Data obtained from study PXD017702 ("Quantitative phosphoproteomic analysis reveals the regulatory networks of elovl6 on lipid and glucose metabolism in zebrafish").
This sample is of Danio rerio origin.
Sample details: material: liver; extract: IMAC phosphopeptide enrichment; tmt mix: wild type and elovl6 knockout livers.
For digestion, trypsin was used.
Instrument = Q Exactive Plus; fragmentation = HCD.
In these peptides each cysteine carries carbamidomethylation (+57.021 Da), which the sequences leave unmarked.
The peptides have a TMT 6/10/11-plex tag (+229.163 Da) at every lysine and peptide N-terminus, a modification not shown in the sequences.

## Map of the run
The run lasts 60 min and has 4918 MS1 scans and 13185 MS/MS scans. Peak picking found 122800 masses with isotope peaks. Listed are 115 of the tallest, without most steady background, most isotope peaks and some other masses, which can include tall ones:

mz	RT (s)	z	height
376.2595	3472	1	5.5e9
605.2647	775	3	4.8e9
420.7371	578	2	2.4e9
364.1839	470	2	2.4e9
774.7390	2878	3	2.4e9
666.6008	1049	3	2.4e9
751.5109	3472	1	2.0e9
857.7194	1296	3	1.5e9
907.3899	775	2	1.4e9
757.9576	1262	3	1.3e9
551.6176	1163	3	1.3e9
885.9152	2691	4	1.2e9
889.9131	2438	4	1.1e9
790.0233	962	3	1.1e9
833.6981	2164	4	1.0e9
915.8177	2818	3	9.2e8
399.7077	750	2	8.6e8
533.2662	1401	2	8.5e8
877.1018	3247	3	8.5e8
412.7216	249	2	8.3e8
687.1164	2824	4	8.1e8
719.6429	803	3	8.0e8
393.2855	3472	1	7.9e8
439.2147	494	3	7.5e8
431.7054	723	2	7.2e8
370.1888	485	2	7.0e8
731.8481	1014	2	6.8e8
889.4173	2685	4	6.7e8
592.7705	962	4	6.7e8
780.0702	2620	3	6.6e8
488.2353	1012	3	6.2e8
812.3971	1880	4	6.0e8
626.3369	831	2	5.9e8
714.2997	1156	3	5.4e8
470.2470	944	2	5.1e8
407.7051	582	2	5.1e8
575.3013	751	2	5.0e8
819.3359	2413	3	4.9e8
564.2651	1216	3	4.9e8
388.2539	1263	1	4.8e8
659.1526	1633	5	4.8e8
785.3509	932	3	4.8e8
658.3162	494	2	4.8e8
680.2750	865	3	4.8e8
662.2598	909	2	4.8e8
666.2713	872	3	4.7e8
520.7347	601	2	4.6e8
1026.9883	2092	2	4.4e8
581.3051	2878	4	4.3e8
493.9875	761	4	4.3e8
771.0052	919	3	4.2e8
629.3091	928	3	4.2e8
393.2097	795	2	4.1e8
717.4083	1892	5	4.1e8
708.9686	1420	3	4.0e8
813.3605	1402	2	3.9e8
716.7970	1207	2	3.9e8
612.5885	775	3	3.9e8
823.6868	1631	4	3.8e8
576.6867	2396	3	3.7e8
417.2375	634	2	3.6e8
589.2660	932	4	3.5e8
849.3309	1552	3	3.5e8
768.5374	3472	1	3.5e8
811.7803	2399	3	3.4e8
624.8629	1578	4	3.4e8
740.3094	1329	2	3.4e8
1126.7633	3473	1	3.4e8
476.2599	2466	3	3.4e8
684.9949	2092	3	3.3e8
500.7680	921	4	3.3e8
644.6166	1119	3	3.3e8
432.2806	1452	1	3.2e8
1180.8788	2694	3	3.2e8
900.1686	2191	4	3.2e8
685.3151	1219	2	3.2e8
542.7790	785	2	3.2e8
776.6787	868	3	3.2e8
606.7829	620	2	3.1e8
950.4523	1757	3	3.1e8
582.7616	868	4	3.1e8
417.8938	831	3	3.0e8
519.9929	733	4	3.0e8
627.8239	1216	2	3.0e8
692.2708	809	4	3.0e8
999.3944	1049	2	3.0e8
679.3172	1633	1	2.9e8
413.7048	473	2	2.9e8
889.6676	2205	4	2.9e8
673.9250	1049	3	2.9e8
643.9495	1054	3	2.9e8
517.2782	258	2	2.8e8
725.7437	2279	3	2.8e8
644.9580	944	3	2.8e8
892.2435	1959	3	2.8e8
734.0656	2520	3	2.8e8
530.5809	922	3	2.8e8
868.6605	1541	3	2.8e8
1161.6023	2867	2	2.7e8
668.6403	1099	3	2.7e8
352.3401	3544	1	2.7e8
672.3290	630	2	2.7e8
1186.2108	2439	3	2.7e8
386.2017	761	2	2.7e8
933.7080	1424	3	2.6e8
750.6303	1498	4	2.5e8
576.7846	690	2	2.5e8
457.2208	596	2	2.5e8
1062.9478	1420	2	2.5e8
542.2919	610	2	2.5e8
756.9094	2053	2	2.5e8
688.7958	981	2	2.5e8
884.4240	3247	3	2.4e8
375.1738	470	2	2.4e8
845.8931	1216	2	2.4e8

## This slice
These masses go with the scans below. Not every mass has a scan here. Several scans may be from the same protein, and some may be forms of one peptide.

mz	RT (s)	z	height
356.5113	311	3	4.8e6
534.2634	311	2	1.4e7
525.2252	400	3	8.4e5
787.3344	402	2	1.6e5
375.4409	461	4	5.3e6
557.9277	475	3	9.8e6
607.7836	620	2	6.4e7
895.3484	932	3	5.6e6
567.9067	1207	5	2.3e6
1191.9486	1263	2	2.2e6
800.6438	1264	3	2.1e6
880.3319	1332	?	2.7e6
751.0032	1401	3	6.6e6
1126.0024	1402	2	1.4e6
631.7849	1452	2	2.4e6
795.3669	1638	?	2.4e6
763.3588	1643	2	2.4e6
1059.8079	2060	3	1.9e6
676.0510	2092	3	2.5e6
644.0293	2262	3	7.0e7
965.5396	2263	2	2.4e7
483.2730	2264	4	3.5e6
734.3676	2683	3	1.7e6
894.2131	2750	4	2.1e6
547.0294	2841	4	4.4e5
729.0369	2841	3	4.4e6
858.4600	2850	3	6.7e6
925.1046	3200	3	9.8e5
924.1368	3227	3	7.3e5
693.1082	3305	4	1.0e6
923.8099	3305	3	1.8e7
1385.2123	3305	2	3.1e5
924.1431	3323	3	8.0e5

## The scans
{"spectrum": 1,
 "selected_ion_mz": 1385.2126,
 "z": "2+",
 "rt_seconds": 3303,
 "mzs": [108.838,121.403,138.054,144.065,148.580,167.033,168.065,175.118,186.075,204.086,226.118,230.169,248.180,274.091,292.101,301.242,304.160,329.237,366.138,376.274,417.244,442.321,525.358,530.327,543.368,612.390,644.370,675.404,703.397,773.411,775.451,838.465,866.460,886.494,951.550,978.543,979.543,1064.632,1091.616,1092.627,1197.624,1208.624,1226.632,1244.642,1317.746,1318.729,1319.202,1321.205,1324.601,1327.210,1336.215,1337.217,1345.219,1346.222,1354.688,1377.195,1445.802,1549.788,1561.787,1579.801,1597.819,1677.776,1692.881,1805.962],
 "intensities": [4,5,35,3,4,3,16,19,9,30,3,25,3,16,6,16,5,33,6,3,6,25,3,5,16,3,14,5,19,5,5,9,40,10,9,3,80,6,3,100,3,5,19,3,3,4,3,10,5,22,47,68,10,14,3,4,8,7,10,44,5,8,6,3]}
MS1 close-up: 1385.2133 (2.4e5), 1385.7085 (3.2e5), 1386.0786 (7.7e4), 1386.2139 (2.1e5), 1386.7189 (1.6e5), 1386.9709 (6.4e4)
Peak labels:
  175.118 y1
  226.118 int. PQ
  230.169 whole tag
  301.242 a1
  304.160 y2
  329.237 b1
  417.244 y3
  442.321 b2
  525.358 b3-H2O
  530.327 y4
  543.368 b3
  644.370 y5
  675.404 a4
  703.397 b4
  773.411 y6
  838.465 a5
  866.460 b5
  886.494 y7
  951.550 a6
  979.543 b6
  1064.632 a7
  1092.627 b7
  1226.632 y11-H3PO4
  1317.746 b9
  1324.601 y11
  1336.215 precursor-H3PO4(2+)
  1354.688 y12-H3PO4
  1445.802 b10
  1579.801 y14-H3PO4
  1677.776 y14
  1692.881 y15-H3PO4
  1805.962 y16-H3PO4
Interpretation: VLTCYLLPQQPSSS[+79.9663]LENLLER (confidence 0.45); alternatively VLTCYLLPQQPSS[+79.9663]SLENLLER (confidence 0.30); alternatively VLTCYLLPQQPS[+79.9663]SSLENLLER (confidence 0.20)
Localization is not certain.
Protein: Protein scribble homolog (scrib, Q4H4B6)

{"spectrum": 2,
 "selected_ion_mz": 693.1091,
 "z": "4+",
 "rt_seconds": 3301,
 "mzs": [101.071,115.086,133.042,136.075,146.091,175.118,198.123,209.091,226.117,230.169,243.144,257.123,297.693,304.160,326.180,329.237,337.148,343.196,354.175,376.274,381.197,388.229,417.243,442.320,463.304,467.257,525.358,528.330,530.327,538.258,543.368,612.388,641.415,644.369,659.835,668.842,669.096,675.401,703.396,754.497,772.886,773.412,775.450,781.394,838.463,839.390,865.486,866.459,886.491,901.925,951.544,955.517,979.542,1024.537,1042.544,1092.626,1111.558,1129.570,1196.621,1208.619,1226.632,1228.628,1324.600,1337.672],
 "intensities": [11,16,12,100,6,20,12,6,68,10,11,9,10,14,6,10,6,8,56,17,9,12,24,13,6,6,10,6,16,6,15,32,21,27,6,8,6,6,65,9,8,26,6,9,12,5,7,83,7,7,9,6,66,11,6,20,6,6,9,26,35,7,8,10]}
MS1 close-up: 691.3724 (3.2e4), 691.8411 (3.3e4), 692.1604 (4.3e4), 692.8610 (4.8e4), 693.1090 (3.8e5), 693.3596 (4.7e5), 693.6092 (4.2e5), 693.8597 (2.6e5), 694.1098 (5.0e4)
Peak labels:
  101.071 Imm-Q
  133.042 Imm-C(cam)
  136.075 Imm-Y
  175.118 y1
  198.123 int. PQ-CO
  226.117 int. PQ
  230.169 whole tag
  257.123 int. QQ
  304.160 y2
  329.237 b1
  354.175 int. PQQ
  417.243 y3
  442.320 b2
  467.257 int. LPQQ
  525.358 b3-H2O
  530.327 y4
  538.258 int. PQQPS
  543.368 b3
  644.369 y5
  675.401 a4
  703.396 b4
  773.412 y6
  838.463 a5
  839.390 y14(2+)
  866.459 b5
  886.491 y7
  951.544 a6
  955.517 y8-H3PO4
  979.542 b6
  1042.544 y9-H3PO4
  1092.626 b7
  1129.570 y10-H3PO4
  1226.632 y11-H3PO4
  1324.600 y11
Interpretation: VLTCYLLPQQPSSS[+79.9663]LENLLER (confidence 0.85); alternatively VLTCYLLPQQPSS[+79.9663]SLENLLER (confidence 0.10)
Localization is not certain.
Protein: Protein scribble homolog (scrib, Q4H4B6)

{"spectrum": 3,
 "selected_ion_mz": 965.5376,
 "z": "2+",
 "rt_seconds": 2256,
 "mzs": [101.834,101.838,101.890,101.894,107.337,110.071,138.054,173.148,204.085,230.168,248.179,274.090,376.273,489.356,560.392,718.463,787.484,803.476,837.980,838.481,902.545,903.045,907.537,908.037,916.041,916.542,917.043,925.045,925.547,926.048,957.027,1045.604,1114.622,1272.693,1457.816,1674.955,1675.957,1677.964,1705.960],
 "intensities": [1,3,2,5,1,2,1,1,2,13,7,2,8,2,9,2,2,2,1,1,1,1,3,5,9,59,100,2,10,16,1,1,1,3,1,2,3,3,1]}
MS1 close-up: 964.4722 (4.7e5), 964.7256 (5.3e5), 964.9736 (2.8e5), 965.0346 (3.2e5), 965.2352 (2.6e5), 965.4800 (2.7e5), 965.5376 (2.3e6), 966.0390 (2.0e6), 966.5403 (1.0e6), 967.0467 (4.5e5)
Peak labels:
  230.168 whole tag
  376.273 y1
  489.356 y2
  560.392 y3
  718.463 b2
  787.484 b3-H3PO4
  803.476 y5
  916.542 precursor-H3PO4(2+)
  917.043 precursor-H3PO4(2+)+i
  1045.604 y7
  1114.622 y8-H3PO4
  1272.693 b7-H3PO4
Interpretation: MKS[+79.9663]LEQDALK (confidence 0.99)
Protein: Protein scribble homolog (scrib, Q4H4B6)

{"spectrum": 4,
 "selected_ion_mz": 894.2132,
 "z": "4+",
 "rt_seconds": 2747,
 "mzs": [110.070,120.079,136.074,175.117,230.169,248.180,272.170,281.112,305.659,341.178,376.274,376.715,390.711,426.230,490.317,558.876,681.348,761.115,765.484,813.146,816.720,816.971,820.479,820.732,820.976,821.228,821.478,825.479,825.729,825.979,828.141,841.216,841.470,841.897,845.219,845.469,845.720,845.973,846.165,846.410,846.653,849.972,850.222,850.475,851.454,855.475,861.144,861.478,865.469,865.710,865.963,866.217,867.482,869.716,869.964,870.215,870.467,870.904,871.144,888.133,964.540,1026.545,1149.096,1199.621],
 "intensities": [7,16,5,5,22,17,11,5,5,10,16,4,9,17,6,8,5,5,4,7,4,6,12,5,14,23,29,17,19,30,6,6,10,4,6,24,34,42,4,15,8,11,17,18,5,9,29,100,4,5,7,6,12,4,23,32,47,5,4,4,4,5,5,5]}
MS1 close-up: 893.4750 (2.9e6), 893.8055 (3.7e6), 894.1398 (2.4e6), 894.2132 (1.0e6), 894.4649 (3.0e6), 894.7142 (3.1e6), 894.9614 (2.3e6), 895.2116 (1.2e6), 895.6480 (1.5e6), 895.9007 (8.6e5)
Peak labels:
  110.070 Imm-H
  175.117 y1
  230.169 whole tag
  272.170 y2
  305.659 b3(2+)
  341.178 b4(2+)
  390.711 b5(2+)
  426.230 b6(2+)
  681.348 b4
  851.454 b6
  964.540 b7
Interpretation: HDQAVALLTGTS[+79.9663]PTITLVVDREQSSVGGASPR at M+2 (confidence 0.25); alternatively HDQAVALLT[+79.9663]GTSPTITLVVDREQSSVGGASPR at M+2 (confidence 0.10); alternatively HDQAVALLTGT[+79.9663]SPTITLVVDREQSSVGGASPR at M+2 (confidence 0.05); alternatively another sequence or form (confidence 0.60)
Localization is not certain.
Protein: Protein scribble homolog (scrib, Q4H4B6), if the peptide is right

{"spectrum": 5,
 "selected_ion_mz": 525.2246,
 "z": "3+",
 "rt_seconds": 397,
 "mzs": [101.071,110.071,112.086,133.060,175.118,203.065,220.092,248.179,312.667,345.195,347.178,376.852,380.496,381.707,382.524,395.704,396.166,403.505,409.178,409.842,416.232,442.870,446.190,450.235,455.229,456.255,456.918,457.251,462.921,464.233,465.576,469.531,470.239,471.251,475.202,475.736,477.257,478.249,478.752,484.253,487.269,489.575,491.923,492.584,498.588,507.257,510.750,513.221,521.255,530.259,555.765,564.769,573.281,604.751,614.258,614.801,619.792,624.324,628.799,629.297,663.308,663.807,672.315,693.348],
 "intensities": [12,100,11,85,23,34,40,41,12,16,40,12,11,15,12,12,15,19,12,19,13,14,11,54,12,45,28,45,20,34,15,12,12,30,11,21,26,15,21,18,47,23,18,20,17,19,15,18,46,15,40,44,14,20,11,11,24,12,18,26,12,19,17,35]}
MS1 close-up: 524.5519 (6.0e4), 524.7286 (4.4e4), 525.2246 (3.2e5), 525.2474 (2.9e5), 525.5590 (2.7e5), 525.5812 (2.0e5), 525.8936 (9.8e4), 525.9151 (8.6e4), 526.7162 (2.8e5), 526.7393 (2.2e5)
Peak labels:
  101.071 Imm-Q
  110.071 Imm-H
  133.060 y1
  203.065 y2-NH3
  220.092 y2
  312.667 b4(2+)
  345.195 b1
  347.178 b5-H3PO4(2+)
  395.704 b6-H3PO4(2+)
  396.166 b5(2+)
  416.232 b2
  464.233 b7-H3PO4(2+)
  487.269 b3
  513.221 b7(2+)
  521.255 b8-H3PO4(2+)
  564.769 b9-H3PO4(2+)
  604.751 b9-H2O(2+)
  624.324 b4
  628.799 b10-H3PO4(2+)
  629.297 b10-H3PO4(2+)+i
  672.315 b11-H3PO4(2+)
  693.348 b5-H3PO4
Interpretation: DAAHS[+79.9663]PHNSQSN (confidence 0.99)
Protein: Protein scribble homolog (scrib, Q4H4B6)

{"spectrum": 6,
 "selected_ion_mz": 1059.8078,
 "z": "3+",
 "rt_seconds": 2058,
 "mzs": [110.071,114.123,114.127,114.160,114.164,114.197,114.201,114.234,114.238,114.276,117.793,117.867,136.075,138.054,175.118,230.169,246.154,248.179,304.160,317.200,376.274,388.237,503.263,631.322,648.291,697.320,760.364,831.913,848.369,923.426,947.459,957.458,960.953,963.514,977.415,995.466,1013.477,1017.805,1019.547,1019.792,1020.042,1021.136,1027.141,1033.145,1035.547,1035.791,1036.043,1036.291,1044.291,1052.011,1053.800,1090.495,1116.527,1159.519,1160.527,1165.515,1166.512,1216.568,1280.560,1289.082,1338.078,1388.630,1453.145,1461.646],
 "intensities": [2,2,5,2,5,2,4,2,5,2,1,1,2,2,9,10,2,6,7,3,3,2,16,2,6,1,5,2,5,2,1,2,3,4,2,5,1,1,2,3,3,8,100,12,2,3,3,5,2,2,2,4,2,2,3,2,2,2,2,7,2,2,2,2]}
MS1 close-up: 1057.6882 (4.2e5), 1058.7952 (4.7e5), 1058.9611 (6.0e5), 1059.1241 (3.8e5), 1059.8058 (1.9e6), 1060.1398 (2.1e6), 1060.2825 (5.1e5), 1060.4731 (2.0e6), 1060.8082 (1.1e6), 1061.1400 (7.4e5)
Peak labels:
  136.075 Imm-Y
  175.118 y1
  230.169 whole tag
  304.160 y2
  317.200 b1
  388.237 b2
  503.263 b3
  631.322 b5
  648.291 y5
  760.364 b6
  831.913 b14(2+)
  848.369 y7
  923.426 b7
  957.458 y16-H3PO4(2+)
  960.953 b16(2+)
  977.415 y8
  995.466 b17-H3PO4(2+)
  1027.141 precursor-H3PO4(3+)
  1052.011 b18-H3PO4(2+)
  1053.800 precursor-H2O(3+)
  1090.495 y9
  1116.527 b19-H3PO4(2+)
  1159.519 y10-H3PO4
  1160.527 y20-H3PO4(2+)
  1165.515 b19(2+)
  1166.512 b10
  1216.568 b21-H3PO4(2+)
  1280.560 b11
  1289.082 y23-H3PO4(2+)
  1338.078 y23(2+)
  1388.630 b24-H3PO4(2+)
  1453.145 b25-H3PO4(2+)
Interpretation: SADGAEYGGENLIREES[+79.9663]LEAESQEER (confidence 0.99)
Protein: cGMP-inhibited 3',5'-cyclic phosphodiesterase 3B isoform X1 (pde3b, A0AA70QNB0)

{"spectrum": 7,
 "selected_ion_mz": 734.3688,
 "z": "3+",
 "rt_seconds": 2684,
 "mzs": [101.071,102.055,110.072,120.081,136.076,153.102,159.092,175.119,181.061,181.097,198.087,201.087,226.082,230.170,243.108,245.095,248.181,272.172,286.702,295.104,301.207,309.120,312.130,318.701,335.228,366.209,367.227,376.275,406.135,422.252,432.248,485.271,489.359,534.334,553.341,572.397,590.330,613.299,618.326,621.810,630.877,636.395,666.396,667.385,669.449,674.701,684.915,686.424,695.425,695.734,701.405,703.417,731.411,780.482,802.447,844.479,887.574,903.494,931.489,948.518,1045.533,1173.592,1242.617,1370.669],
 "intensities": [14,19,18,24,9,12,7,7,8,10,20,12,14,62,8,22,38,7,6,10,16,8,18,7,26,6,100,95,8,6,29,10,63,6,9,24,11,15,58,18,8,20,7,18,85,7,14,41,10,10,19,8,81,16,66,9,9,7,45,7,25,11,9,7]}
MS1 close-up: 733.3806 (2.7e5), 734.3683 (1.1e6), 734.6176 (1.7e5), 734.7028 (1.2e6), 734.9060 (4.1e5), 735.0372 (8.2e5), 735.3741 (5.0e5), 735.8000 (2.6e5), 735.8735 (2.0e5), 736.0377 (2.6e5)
Peak labels:
  101.071 Imm-Q
  102.055 Imm-E
  159.092 Imm-W
  201.087 int. AE
  230.170 whole tag
  243.108 int. NQ
  245.095 int. PM[+15.9949]
  286.702 y3-CH4SO(2+)
  301.207 b1
  318.701 y3(2+)
  335.228 y4-CH4SO(2+)
  367.227 y4(2+)
  376.275 y1
  432.248 b2
  489.359 y2
  572.397 y3-CH4SO
  590.330 a3
  618.326 b3
  636.395 y3
  669.449 y4-CH4SO
  703.417 a4
  731.411 b4
  802.447 b5
  844.479 y5-NH3
  903.494 a6
  931.489 b6
  1045.533 b7
  1173.592 b8
  1242.617 b9-H3PO4
  1370.669 b10-H3PO4
Interpretation: AMWLAENQS[+79.9663]QPM[+15.9949]LK (confidence 0.99)
Protein: Protein scribble homolog (scrib, Q4H4B6)

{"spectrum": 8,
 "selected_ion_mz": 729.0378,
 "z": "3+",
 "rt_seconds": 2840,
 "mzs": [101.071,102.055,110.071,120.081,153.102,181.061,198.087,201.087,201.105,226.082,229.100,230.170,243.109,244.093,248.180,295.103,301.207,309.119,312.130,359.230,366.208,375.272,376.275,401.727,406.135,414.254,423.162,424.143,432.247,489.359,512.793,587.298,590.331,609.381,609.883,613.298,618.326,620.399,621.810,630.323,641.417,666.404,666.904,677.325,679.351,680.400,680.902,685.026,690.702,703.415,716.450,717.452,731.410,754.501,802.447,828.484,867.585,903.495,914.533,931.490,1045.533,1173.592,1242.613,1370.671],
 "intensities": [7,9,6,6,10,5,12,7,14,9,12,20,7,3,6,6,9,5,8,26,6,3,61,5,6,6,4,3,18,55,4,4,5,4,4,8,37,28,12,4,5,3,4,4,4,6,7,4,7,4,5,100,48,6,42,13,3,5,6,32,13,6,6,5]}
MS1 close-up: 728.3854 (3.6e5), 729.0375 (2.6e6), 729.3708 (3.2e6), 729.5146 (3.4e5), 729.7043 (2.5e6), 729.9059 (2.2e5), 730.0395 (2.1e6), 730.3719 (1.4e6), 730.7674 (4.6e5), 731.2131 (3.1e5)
Compared with scan 7, the neutral mass is about 15.99 Da lighter. Recurring here: scan 7's b3, b4, b5, b6, b7, b8, y1 and y2. Shifted by that mass, divided by the ion's charge: scan 7's y3 to 620.399, y4(2+) to 359.230.
Peak labels:
  101.071 Imm-Q
  102.055 Imm-E
  201.087 int. AE
  201.105 int. PM-CO
  226.082 int. EN-H2O
  229.100 int. PM
  230.170 whole tag
  243.109 int. NQ
  244.093 int. EN
  301.207 b1
  359.230 y4(2+)
  376.275 y1
  432.247 b2
  489.359 y2
  590.331 a3
  618.326 b3
  620.399 y3
  703.415 a4
  717.452 y4
  731.410 b4
  802.447 b5
  828.484 y5-NH3
  903.495 a6
  914.533 y6-H3PO4
  931.490 b6
  1045.533 b7
  1173.592 b8
  1242.613 b9-H3PO4
  1370.671 b10-H3PO4
Interpretation: AMWLAENQS[+79.9663]QPMLK (confidence 0.99)
Protein: Protein scribble homolog (scrib, Q4H4B6)

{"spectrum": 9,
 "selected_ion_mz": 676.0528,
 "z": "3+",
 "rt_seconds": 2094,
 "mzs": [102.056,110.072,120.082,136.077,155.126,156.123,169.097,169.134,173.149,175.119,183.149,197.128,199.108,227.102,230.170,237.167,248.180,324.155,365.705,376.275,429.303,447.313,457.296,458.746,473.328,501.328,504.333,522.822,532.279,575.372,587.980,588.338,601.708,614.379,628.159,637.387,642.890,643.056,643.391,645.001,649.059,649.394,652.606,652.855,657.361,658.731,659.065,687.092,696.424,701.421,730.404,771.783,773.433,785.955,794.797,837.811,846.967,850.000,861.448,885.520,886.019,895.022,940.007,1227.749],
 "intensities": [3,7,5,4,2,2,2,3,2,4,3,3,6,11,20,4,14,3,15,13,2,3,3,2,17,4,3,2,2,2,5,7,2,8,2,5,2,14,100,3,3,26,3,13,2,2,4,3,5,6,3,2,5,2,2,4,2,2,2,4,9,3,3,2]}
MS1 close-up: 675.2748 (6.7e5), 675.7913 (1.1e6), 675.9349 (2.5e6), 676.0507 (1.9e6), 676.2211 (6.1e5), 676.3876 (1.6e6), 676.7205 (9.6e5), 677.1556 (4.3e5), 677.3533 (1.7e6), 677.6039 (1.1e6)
Peak labels:
  102.056 Imm-E
  230.170 whole tag
  376.275 y1
  429.303 a3
  447.313 y2
  457.296 b3
  501.328 y5-H3PO4(2+)
  575.372 y3
  588.338 b4
  614.379 y7-H3PO4(2+)
  642.890 b8(2+)
  643.391 precursor-H3PO4(3+)
  701.421 b5
  1227.749 y7-H3PO4
Interpretation: GGIMIPEKS[+79.9663]QAK (confidence 0.95)
Protein: 10 kDa heat shock protein, mitochondrial (hspe1, Q6IQI7)

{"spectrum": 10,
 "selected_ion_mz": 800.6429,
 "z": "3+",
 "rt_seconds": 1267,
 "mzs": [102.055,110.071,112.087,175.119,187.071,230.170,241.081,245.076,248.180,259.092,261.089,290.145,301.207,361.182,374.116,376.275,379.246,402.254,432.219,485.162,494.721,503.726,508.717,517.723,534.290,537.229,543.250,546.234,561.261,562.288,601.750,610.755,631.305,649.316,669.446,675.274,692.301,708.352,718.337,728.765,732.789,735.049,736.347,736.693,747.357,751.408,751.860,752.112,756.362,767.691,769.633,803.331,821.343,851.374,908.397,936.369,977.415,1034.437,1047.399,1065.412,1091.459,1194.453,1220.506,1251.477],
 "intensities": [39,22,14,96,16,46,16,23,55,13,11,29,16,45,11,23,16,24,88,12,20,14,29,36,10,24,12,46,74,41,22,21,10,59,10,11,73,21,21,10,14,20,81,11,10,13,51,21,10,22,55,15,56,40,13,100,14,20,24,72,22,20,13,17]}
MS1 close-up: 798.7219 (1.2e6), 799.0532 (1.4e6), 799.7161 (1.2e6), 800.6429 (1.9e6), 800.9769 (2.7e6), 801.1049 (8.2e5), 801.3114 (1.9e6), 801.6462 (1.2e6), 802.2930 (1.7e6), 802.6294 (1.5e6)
Peak labels:
  102.055 Imm-E
  112.087 Imm-R-NH3
  175.119 y1
  230.170 whole tag
  290.145 y2
  301.207 b1
  361.182 y3
  374.116 int. EED
  402.254 b2
  432.219 y4
  534.290 a3
  543.250 y5-H2O
  561.261 y5
  562.288 b3
  631.305 b4-H2O
  649.316 b4
  708.352 a5
  718.337 b5-H2O
  736.347 b5
  851.374 b6
  908.397 b7
  977.415 b8-H3PO4
  1034.437 b9-H3PO4
  1091.459 b10-H3PO4
  1220.506 b11-H3PO4
Interpretation: ATCSSN[+0.9840]GS[+79.9663]GGEEDEM[+15.9949]EAADR at M+1 (confidence 0.90)
Protein: Histone acetyltransferase (kat8, A0A8M1PHR3)

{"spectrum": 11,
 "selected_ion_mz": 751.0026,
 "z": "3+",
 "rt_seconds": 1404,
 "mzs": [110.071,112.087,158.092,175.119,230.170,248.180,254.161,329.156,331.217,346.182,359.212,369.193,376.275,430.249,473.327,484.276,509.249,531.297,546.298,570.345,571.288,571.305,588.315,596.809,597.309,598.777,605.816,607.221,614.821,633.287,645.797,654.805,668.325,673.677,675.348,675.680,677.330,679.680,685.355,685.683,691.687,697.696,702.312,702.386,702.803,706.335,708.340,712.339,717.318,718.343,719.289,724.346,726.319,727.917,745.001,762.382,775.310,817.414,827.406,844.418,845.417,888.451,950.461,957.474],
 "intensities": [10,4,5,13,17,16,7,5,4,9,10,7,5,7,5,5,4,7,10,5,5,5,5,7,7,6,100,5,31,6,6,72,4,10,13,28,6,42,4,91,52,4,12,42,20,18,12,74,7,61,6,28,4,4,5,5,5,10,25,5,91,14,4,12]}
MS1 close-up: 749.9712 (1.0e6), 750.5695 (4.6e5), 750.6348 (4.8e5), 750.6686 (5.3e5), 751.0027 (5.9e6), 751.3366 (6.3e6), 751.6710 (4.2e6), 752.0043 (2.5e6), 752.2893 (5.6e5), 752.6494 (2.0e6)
Peak labels:
  112.087 Imm-R-NH3
  158.092 y1-NH3
  175.119 y1
  230.170 whole tag
  254.161 int. PR
  329.156 y4-NH3
  331.217 a1
  346.182 y4
  359.212 b1
  430.249 b2
  531.297 b3
  546.298 y6
  588.315 b4
  598.777 b9(2+)
  605.816 y13-H3PO4(2+)
  607.221 int. PRS[+79.9663]AD
  633.287 b10-H3PO4(2+)
  645.797 y13-H2O(2+)
  654.805 y13(2+)
  675.348 b5
  685.355 y8-NH3
  702.386 y8
  718.343 precursor-H3PO4(3+)
  726.319 b12-H3PO4(2+)
  745.001 precursor-H2O(3+)
  762.382 b6
  775.310 b12(2+)
  817.414 y9
  845.417 b7-H3PO4
  888.451 y10
  957.474 y11-H3PO4
Interpretation: EATGSST[+79.9663]PRS[+79.9663]ADGVSLGGGR (confidence 0.99)
Protein: Histone acetyltransferase (kat8, A0A8M1PHR3)

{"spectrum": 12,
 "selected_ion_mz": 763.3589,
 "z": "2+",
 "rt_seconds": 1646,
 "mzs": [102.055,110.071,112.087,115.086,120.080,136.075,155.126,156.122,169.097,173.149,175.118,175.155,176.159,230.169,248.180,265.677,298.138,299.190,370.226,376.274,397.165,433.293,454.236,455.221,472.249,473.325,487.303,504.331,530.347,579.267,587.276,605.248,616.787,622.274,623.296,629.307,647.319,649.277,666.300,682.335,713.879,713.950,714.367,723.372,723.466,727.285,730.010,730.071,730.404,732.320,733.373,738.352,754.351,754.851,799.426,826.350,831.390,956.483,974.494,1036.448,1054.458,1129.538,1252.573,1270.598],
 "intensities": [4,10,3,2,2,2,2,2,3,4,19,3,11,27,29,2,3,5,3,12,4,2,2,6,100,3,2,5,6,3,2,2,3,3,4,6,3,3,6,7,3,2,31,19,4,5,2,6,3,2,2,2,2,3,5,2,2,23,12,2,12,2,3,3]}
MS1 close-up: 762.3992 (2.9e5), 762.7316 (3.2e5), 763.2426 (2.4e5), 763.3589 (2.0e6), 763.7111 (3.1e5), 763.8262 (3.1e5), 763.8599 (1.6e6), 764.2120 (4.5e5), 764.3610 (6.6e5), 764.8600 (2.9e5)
Peak labels:
  102.055 Imm-E
  112.087 Imm-R-NH3
  169.097 int. PA
  175.118 y1
  230.169 whole tag
  298.138 int. PAE
  370.226 b2-H3PO4
  397.165 b1
  454.236 y4-H2O
  455.221 y4-NH3
  472.249 y4
  587.276 y5
  629.307 b5-H3PO4
  714.367 precursor-H3PO4(2+)
  727.285 b5
  754.351 precursor-H2O(2+)
  754.851 precursor-H2O(2+)+i
  799.426 y7
  826.350 b6
  956.483 b8-H3PO4
  1036.448 b8-H2O
  1054.458 b8
  1129.538 y11
Interpretation: S[+79.9663]ASGDVLDPAER (confidence 0.99)
Protein: Plectin (pleca, A0A8M9P1W1)

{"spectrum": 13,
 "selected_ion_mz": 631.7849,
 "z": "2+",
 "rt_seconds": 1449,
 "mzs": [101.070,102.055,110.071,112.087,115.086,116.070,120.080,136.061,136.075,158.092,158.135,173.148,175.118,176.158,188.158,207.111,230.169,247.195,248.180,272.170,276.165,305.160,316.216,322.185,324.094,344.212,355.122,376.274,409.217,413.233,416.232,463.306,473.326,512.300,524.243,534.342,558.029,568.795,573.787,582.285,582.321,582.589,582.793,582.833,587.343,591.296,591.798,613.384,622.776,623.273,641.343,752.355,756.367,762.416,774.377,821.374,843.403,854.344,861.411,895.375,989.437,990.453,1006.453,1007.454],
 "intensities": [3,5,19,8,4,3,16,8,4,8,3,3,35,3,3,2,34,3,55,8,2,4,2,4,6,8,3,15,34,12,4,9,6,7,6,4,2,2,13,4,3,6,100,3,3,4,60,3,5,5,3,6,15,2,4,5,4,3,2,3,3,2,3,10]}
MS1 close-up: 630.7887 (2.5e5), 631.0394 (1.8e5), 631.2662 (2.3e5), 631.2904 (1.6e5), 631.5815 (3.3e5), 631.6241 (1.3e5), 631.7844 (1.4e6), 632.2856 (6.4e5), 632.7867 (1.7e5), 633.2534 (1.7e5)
Peak labels:
  102.055 Imm-E
  112.087 Imm-R-NH3
  120.080 Imm-F
  158.092 y1-NH3
  175.118 y1
  230.169 whole tag
  305.160 y2-NH3
  316.216 a1
  322.185 y2
  344.212 b1
  409.217 y3
  413.233 b2-H3PO4
  512.300 b3-H3PO4
  524.243 y4
  582.285 a3
  582.793 precursor-H3PO4(2+)
  622.776 precursor-H2O(2+)
  623.273 precursor-NH3(2+)
  641.343 b4-H3PO4
  752.355 y6
  756.367 b5-H3PO4
  821.374 y7-H3PO4
  843.403 b6-H3PO4
  854.344 b5
Interpretation: NS[+79.9663]VEDSFR (confidence 0.99)
Protein: Protein scribble homolog (scrib, Q4H4B6)

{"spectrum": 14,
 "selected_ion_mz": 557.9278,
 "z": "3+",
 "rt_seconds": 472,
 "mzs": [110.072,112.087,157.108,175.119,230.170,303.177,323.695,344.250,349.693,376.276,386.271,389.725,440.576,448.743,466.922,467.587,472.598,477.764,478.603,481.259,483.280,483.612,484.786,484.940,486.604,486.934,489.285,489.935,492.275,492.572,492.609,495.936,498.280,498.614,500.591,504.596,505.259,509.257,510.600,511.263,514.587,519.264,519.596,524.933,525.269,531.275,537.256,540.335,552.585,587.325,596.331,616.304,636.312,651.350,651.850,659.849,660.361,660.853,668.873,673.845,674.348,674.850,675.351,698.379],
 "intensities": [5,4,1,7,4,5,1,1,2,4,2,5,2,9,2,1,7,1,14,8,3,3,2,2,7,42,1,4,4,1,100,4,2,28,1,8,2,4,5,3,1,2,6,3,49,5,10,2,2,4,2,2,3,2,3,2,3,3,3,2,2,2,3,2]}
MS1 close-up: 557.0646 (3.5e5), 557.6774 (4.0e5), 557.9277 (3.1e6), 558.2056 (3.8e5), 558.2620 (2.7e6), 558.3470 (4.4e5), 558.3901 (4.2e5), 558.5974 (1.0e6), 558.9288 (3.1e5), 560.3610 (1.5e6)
Peak labels:
  110.072 Imm-H
  112.087 Imm-R-NH3
  157.108 y1-H2O
  175.119 y1
  230.170 whole tag
  303.177 y2
  349.693 b4-H3PO4(2+)
  386.271 b1
  389.725 y6-H3PO4(2+)
  498.280 b2-NH3
  509.257 y4-H3PO4
  525.269 precursor-H3PO4(3+)
  636.312 b8-H3PO4(2+)
  698.379 b4-H3PO4
Interpretation: RENS[+79.9663]LRHS[+79.9663]QR (confidence 0.99)
Protein: Canalicular multispecific organic anion transporter 1 (abcc2, F1DB26)

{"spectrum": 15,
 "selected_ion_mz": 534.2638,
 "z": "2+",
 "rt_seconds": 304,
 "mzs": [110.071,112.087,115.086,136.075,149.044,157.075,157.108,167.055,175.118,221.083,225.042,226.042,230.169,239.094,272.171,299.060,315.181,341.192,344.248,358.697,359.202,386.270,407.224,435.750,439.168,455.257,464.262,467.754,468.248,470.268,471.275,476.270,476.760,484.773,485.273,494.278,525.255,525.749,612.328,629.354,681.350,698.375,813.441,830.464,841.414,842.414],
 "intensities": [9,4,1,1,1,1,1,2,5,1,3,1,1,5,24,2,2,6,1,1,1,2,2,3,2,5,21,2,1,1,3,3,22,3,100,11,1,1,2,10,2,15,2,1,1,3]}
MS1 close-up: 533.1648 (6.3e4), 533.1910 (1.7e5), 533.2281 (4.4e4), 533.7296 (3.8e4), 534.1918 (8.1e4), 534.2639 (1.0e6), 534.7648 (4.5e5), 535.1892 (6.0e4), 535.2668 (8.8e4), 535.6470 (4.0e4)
Peak labels:
  112.087 Imm-R-NH3
  157.108 y1-H2O
  175.118 y1
  230.169 whole tag
  272.171 y2
  315.181 b4(2+)
  341.192 y3-H3PO4
  439.168 y3
  485.273 precursor-H3PO4(2+)
  525.255 precursor-H2O(2+)
  525.749 precursor-NH3(2+)
  612.328 b4-NH3
  629.354 b4
  698.375 b5-H3PO4
Interpretation: DRGAS[+79.9663]PR (confidence 0.95)
Protein: Phosphatidylinositol 4-kinase type 2-alpha (pi4k2a, Q6PE18)

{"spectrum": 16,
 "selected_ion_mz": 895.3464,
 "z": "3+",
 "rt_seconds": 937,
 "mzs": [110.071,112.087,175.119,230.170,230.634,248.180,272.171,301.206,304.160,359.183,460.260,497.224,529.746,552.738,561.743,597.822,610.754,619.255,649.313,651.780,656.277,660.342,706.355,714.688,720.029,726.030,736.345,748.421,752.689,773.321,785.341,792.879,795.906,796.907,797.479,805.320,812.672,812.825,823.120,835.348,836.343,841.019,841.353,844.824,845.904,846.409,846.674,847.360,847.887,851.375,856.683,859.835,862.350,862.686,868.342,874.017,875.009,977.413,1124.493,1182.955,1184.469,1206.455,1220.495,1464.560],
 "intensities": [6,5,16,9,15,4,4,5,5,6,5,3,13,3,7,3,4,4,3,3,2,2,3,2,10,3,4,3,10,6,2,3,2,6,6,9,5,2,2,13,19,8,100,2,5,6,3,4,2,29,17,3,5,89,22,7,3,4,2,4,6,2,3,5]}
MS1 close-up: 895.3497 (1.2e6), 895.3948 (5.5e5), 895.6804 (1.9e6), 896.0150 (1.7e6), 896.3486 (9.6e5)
Peak labels:
  112.087 Imm-R-NH3
  175.119 y1
  230.170 whole tag
  230.634 y3(2+)
  301.206 b1
  304.160 y2
  359.183 y6(2+)
  460.260 y3
  497.224 y8(2+)
  529.746 y9-CH4SO(2+)
  552.738 y9-H2O(2+)
  561.743 y9(2+)
  619.255 y10(2+)
  649.313 b4
  736.345 b5
  773.321 y14-CH4SO(2+)
  805.320 y14(2+)
  846.409 y7
  851.375 b6
  862.686 precursor-H3PO4(3+)
  868.342 y16-H3PO4(2+)
  874.017 precursor-CH4SO(3+)
  977.413 b8-H3PO4
  1206.455 b21-H3PO4(2+)
  1220.495 b11-H3PO4
  1464.560 b13-H3PO4
Interpretation: ATCSSN[+0.9840]GS[+79.9663]GGEEDEM[+15.9949]EAADRER (confidence 0.90)
Protein: Histone acetyltransferase (kat8, A0A8M1PHR3)

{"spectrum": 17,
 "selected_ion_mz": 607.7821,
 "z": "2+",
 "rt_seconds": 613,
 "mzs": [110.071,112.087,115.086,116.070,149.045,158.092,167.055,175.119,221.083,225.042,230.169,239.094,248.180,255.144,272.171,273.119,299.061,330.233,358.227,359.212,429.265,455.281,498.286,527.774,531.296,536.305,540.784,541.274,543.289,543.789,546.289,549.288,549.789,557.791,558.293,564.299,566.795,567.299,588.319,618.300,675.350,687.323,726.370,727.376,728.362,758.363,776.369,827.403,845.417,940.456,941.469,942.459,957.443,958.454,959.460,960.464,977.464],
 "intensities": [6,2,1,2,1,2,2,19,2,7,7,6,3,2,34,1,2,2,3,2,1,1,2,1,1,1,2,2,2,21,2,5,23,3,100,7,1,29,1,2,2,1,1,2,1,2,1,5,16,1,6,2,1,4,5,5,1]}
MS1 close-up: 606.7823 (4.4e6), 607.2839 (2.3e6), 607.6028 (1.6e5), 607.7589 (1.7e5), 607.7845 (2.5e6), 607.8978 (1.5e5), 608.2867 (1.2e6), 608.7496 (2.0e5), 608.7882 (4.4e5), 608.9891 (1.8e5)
Relative to scan 11, this peptide measures about 1036.44 Da lighter. Shared peaks include scan 11's b1, b3, b4, b5 and y1.
Peak labels:
  112.087 Imm-R-NH3
  158.092 y1-NH3
  175.119 y1
  230.169 whole tag
  255.144 y2-NH3
  272.171 y2
  359.212 b1
  531.296 b3
  588.319 b4
  675.350 b5
  845.417 b7-H3PO4
Interpretation: EATGSST[+79.9663]PR (confidence 0.80); alternatively EATGSS[+79.9663]TPR (confidence 0.15)
Localization is not certain.
Protein: Histone acetyltransferase (kat8, A0A8M1PHR3)

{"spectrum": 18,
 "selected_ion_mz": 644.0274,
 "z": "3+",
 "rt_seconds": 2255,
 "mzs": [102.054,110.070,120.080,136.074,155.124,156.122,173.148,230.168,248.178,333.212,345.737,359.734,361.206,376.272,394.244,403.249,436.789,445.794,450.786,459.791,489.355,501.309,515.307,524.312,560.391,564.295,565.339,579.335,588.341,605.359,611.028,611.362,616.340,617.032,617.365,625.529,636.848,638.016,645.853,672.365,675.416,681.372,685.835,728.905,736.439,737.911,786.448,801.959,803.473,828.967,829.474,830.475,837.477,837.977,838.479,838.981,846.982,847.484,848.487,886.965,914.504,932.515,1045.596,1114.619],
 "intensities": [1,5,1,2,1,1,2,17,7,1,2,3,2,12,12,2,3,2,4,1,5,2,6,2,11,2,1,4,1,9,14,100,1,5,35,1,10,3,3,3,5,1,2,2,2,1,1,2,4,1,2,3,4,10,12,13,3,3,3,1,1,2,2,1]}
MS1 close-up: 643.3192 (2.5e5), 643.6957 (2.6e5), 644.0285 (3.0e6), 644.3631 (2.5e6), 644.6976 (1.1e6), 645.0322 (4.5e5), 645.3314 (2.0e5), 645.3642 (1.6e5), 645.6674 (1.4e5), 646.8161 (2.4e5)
The same neutral mass as scan 3, in a different charge state and at about the same time. Shared peaks include that scan's y1, y2, y3, y5 and y7.
Peak labels:
  102.054 Imm-E
  230.168 whole tag
  333.212 a1
  359.734 b2(2+)
  361.206 b1
  376.272 y1
  394.244 b3-H3PO4(2+)
  450.786 b4-H3PO4(2+)
  489.355 y2
  515.307 b5-H3PO4(2+)
  560.391 y3
  564.295 b5(2+)
  579.335 b6-H3PO4(2+)
  611.362 precursor-H3PO4(3+)
  636.848 b7-H3PO4(2+)
  638.016 precursor-H2O(3+)
  672.365 b8-H3PO4(2+)
  675.416 y4
  685.835 b7(2+)
  728.905 b9-H3PO4(2+)
  736.439 y9-H3PO4(2+)
  786.448 y5-NH3
  803.473 y5
  914.504 y6-H2O
  932.515 y6
  1045.596 y7
  1114.619 y8-H3PO4
Interpretation: MKS[+79.9663]LEQDALK (confidence 0.99)
Protein: Protein scribble homolog (scrib, Q4H4B6)

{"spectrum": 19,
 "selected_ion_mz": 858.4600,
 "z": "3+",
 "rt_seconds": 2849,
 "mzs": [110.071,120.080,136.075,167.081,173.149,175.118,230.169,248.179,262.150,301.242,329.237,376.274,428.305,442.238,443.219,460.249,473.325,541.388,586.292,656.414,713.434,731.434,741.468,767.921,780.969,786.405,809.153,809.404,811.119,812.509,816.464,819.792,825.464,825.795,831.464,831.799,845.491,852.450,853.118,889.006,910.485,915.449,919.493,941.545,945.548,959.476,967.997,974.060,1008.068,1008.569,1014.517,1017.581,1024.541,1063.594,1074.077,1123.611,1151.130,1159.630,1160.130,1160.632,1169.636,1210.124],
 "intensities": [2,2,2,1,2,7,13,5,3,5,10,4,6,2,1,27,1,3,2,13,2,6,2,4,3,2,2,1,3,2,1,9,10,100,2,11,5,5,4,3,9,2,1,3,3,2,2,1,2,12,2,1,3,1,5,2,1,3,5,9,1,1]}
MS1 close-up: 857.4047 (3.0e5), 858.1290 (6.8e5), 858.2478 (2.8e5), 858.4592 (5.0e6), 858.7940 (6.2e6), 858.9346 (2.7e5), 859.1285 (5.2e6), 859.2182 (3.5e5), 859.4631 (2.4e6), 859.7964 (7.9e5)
Peak labels:
  136.075 Imm-Y
  175.118 y1
  230.169 whole tag
  262.150 y2
  301.242 a1
  329.237 b1
  428.305 b2
  442.238 y4-H2O
  443.219 y4-NH3
  460.249 y4
  541.388 b3
  586.292 y6-H3PO4
  656.414 b4
  713.434 b5
  731.434 b9(2+)
  767.921 y12-H3PO4(2+)
  780.969 b10(2+)
  786.405 y8-H3PO4
  812.509 b6
  825.795 precursor-H3PO4(3+)
  845.491 b11(2+)
  852.450 precursor-H2O(3+)
  889.006 b12(2+)
  910.485 y15-H3PO4(2+)
  915.449 y9-H3PO4
  941.545 b7
  945.548 b13(2+)
  959.476 y15(2+)
  967.997 y16-H3PO4(2+)
  974.060 b14(2+)
  1008.569 b15-H3PO4(2+)
  1014.517 y10-H3PO4
  1024.541 y17-H3PO4(2+)
  1074.077 y18-H3PO4(2+)
  1151.130 b18-H3PO4(2+)
Interpretation: VVLDGVEYKVESLGS[+79.9663]PTSR (confidence 0.99)
Protein: Protein scribble homolog (scrib, Q4H4B6)

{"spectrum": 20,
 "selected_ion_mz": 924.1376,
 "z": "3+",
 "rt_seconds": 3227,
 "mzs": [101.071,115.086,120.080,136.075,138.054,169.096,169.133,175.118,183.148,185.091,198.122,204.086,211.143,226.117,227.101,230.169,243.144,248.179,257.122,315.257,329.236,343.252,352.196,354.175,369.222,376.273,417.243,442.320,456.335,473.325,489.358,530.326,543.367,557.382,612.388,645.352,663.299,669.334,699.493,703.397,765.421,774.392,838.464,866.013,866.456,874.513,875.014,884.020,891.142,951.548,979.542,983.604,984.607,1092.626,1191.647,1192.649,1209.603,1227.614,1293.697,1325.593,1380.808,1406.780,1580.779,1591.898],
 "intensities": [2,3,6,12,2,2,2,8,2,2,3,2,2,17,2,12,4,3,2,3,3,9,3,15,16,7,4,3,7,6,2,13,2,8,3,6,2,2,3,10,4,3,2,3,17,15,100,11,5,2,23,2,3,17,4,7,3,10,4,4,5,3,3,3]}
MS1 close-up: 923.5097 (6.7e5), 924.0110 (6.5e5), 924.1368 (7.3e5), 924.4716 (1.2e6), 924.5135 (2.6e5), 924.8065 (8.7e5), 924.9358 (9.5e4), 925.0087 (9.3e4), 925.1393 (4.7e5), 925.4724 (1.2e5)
Against scan 2, the neutral mass is about 0.98 Da heavier. The peaks in common include scan 2's b3, b4, b5, b6, b7, y1, y3 and y4. Moved by the same mass: that scan's y5 to 645.352, y6 to 774.392, y11 to 1325.593.
Peak labels:
  101.071 Imm-Q
  136.075 Imm-Y
  175.118 y1
  230.169 whole tag
  329.236 b1
  354.175 int. PQQ
  417.243 y3
  442.320 b2
  530.326 y4
  543.367 b3
  645.352 y5
  663.299 y11(2+)
  703.397 b4
  774.392 y6
  838.464 a5
  866.456 b5
  951.548 a6
  979.542 b6
  1092.626 b7
  1227.614 y11-H3PO4
  1325.593 y11
  1580.779 y14-H3PO4
Interpretation: VLTCYLLPQQPS[+79.9663]SSLEN[+0.9840]LLER (confidence 0.90)
Protein: Protein scribble homolog (scrib, Q4H4B6)

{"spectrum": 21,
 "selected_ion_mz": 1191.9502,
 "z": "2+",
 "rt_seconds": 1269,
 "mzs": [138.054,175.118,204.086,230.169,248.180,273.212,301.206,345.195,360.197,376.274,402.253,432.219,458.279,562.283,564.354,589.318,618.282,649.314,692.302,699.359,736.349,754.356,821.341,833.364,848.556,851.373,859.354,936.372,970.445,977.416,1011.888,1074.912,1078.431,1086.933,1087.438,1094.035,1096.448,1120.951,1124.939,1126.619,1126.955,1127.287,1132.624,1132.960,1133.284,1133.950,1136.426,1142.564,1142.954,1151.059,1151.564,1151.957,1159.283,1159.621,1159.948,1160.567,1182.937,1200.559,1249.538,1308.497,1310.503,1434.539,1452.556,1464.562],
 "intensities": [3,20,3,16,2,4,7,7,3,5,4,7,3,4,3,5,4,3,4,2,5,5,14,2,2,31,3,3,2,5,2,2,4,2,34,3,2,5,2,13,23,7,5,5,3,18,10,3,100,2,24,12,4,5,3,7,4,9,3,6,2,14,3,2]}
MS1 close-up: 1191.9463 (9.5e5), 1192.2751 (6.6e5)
Relative to scan 16, the neutral mass is about 301.13 Da lighter. The peaks in common include scan 16's b1, b4 and y1.
Peak labels:
  175.118 y1
  230.169 whole tag
  273.212 a1
  301.206 b1
  402.253 b2
  432.219 y4
  562.283 b3
  649.314 b4
  692.302 y6
  821.341 y7
  833.364 b6-H3PO4
  936.372 y8
  977.416 b8-H3PO4
  1142.954 precursor-H3PO4(2+)
  1182.937 precursor-H2O(2+)
  1308.497 y12
  1434.539 y14-H2O
  1452.556 y14
  1464.562 b13-H3PO4
Interpretation: ATCSS[+79.9663]N[+0.9840]GSGGEEDEMEAADR (confidence 0.90)
Protein: Histone acetyltransferase (kat8, A0A8M1PHR3)

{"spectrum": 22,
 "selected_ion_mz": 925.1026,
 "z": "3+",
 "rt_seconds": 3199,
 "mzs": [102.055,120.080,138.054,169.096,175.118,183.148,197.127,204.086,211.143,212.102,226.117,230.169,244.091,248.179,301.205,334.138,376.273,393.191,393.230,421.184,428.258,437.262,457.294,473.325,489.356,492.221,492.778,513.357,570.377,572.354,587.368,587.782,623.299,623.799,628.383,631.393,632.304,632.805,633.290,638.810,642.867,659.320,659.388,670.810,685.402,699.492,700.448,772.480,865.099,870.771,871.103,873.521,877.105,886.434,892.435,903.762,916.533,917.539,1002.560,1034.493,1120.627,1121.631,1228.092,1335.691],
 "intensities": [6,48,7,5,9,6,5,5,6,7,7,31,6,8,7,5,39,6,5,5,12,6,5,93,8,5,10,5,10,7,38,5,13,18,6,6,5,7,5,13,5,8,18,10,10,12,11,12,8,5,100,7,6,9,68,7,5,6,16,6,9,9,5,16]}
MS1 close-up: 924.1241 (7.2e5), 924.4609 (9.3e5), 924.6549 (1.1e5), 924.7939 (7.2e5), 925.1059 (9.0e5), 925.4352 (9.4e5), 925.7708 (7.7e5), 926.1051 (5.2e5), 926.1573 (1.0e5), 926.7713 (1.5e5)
Peak labels:
  102.055 Imm-E
  120.080 Imm-F
  175.118 y1
  230.169 whole tag
  301.205 b1
  334.138 int. FAD
  572.354 b4
  631.393 a5
  659.388 b5
  670.810 y12-H3PO4(2+)
  873.521 b7
  892.435 precursor-H3PO4(3+)
  903.762 precursor-CH4SO(3+)
  1002.560 b8
  1335.691 b11
Interpretation: AGTLSITEFADMLSGNM[+15.9949]SGFRS[+79.9663]R (confidence 0.25); alternatively AGTLSITEFADMLSGNM[+15.9949]S[+79.9663]GFRSR (confidence 0.25); alternatively AGTLSITEFADM[+15.9949]LSGNMS[+79.9663]GFRSR (confidence 0.20); alternatively AGTLSITEFADMLS[+79.9663]GNM[+15.9949]SGFRSR (confidence 0.20)
Localization is not certain.
Protein: Plectin (pleca, A0A8M9P1W1)

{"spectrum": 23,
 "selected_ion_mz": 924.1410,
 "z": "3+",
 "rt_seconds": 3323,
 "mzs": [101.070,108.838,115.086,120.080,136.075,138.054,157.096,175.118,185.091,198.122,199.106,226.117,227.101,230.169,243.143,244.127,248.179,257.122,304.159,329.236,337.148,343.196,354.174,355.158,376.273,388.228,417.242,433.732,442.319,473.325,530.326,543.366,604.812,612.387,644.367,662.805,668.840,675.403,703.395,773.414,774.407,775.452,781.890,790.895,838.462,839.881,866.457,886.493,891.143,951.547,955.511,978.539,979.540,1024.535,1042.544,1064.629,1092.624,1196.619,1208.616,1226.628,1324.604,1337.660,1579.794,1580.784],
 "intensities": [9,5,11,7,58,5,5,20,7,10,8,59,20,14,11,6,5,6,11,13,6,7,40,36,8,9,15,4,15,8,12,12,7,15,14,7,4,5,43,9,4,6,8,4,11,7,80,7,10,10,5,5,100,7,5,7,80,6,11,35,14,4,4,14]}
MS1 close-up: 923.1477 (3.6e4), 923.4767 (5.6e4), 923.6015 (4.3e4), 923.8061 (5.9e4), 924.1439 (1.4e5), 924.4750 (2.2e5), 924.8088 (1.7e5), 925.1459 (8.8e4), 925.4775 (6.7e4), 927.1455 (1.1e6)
Peak labels:
  101.070 Imm-Q
  136.075 Imm-Y
  157.096 int. PS-CO
  175.118 y1
  185.091 int. PS
  198.122 int. PQ-CO
  226.117 int. PQ
  230.169 whole tag
  257.122 int. QQ
  304.159 y2
  329.236 b1
  354.174 int. PQQ
  417.242 y3
  442.319 b2
  530.326 y4
  543.366 b3
  644.367 y5
  662.805 y11(2+)
  675.403 a4
  703.395 b4
  773.414 y6
  838.462 a5
  866.457 b5
  886.493 y7
  891.143 precursor-H3PO4(3+)
  951.547 a6
  955.511 y8-H3PO4
  979.540 b6
  1042.544 y9-H3PO4
  1064.629 a7
  1092.624 b7
  1226.628 y11-H3PO4
  1324.604 y11
  1579.794 y14-H3PO4
  1580.784 y14-H3PO4+i
Interpretation: VLTCYLLPQQPSSS[+79.9663]LENLLER at M+1 (confidence 0.60); alternatively VLTCYLLPQQ[+0.9840]PSS[+79.9663]SLENLLER (confidence 0.15); alternatively VLTCYLLPQ[+0.9840]QPSS[+79.9663]SLENLLER (confidence 0.10); alternatively VLTCYLLPQQPSS[+79.9663]SLENLLER at M+1 (confidence 0.10)
Protein: Protein scribble homolog (scrib, Q4H4B6)

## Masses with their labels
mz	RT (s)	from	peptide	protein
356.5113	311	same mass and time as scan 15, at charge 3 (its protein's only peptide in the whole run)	DRGAS[+79.9663]PR	pi4k2a (rests on one peptide)
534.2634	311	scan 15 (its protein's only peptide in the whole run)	DRGAS[+79.9663]PR	pi4k2a (rests on one peptide)
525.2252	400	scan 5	DAAHS[+79.9663]PHNSQSN	scrib
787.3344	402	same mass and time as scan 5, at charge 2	DAAHS[+79.9663]PHNSQSN	scrib
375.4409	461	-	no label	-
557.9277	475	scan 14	RENS[+79.9663]LRHS[+79.9663]QR	abcc2
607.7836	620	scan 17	EATGSST[+79.9663]PR (site uncertain)	kat8
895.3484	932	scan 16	ATCSSN[+0.9840]GS[+79.9663]GGEEDEM[+15.9949]EAADRER	kat8
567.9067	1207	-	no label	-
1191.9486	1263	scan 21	ATCSS[+79.9663]N[+0.9840]GSGGEEDEMEAADR	kat8
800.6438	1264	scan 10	ATCSSN[+0.9840]GS[+79.9663]GGEEDEM[+15.9949]EAADR at M+1	kat8
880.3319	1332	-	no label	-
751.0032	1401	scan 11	EATGSST[+79.9663]PRS[+79.9663]ADGVSLGGGR	kat8
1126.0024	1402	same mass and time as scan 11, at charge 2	EATGSST[+79.9663]PRS[+79.9663]ADGVSLGGGR	kat8
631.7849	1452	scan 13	NS[+79.9663]VEDSFR	scrib
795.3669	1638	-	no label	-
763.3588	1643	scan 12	S[+79.9663]ASGDVLDPAER	pleca
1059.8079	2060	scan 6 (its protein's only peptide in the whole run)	SADGAEYGGENLIREES[+79.9663]LEAESQEER	pde3b (rests on one peptide)
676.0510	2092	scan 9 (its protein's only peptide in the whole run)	GGIMIPEKS[+79.9663]QAK	hspe1 (rests on one peptide)
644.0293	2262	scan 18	MKS[+79.9663]LEQDALK	scrib
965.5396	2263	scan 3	MKS[+79.9663]LEQDALK	scrib
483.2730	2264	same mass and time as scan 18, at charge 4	MKS[+79.9663]LEQDALK	scrib
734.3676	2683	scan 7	AMWLAENQS[+79.9663]QPM[+15.9949]LK	scrib
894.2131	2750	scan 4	HDQAVALLTGTS[+79.9663]PTITLVVDREQSSVGGASPR at M+2 (only a guess)	scrib, if the peptide is right
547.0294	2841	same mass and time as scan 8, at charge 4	AMWLAENQS[+79.9663]QPMLK	scrib
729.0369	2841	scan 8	AMWLAENQS[+79.9663]QPMLK	scrib
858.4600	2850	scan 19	VVLDGVEYKVESLGS[+79.9663]PTSR	scrib
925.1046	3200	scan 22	AGTLSITEFADMLSGNM[+15.9949]SGFRS[+79.9663]R (site uncertain)	pleca
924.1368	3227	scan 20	VLTCYLLPQQPS[+79.9663]SSLEN[+0.9840]LLER	scrib
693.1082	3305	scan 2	VLTCYLLPQQPSSS[+79.9663]LENLLER (site uncertain)	scrib
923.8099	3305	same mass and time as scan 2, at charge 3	VLTCYLLPQQPSSS[+79.9663]LENLLER (site uncertain)	scrib
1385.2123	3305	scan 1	VLTCYLLPQQPSSS[+79.9663]LENLLER (site uncertain)	scrib
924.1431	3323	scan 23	VLTCYLLPQQPSSS[+79.9663]LENLLER at M+1 (modification uncertain)	scrib

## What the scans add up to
- Scans 1, 2, 3, 5, 7, 8, 13, 18, 19, 20 and 23: 6 peptides of Protein scribble homolog (scrib, Q4H4B6). These scans cover residues 384-397, 410-430, 1303-1314, 1477-1495, 1528-1535 and 1607-1616 of its 1724 residues. Scan 4 may belong here too.
- Scans 10, 11, 16, 17 and 21: 4 peptides of Histone acetyltransferase (kat8, A0A8M1PHR3). These scans cover residues 36-77 of its 487 residues.
- Scans 12 and 22: 2 peptides of Plectin (pleca, A0A8M9P1W1). These scans cover residues 206-217 and 4426-4448 of its 4778 residues.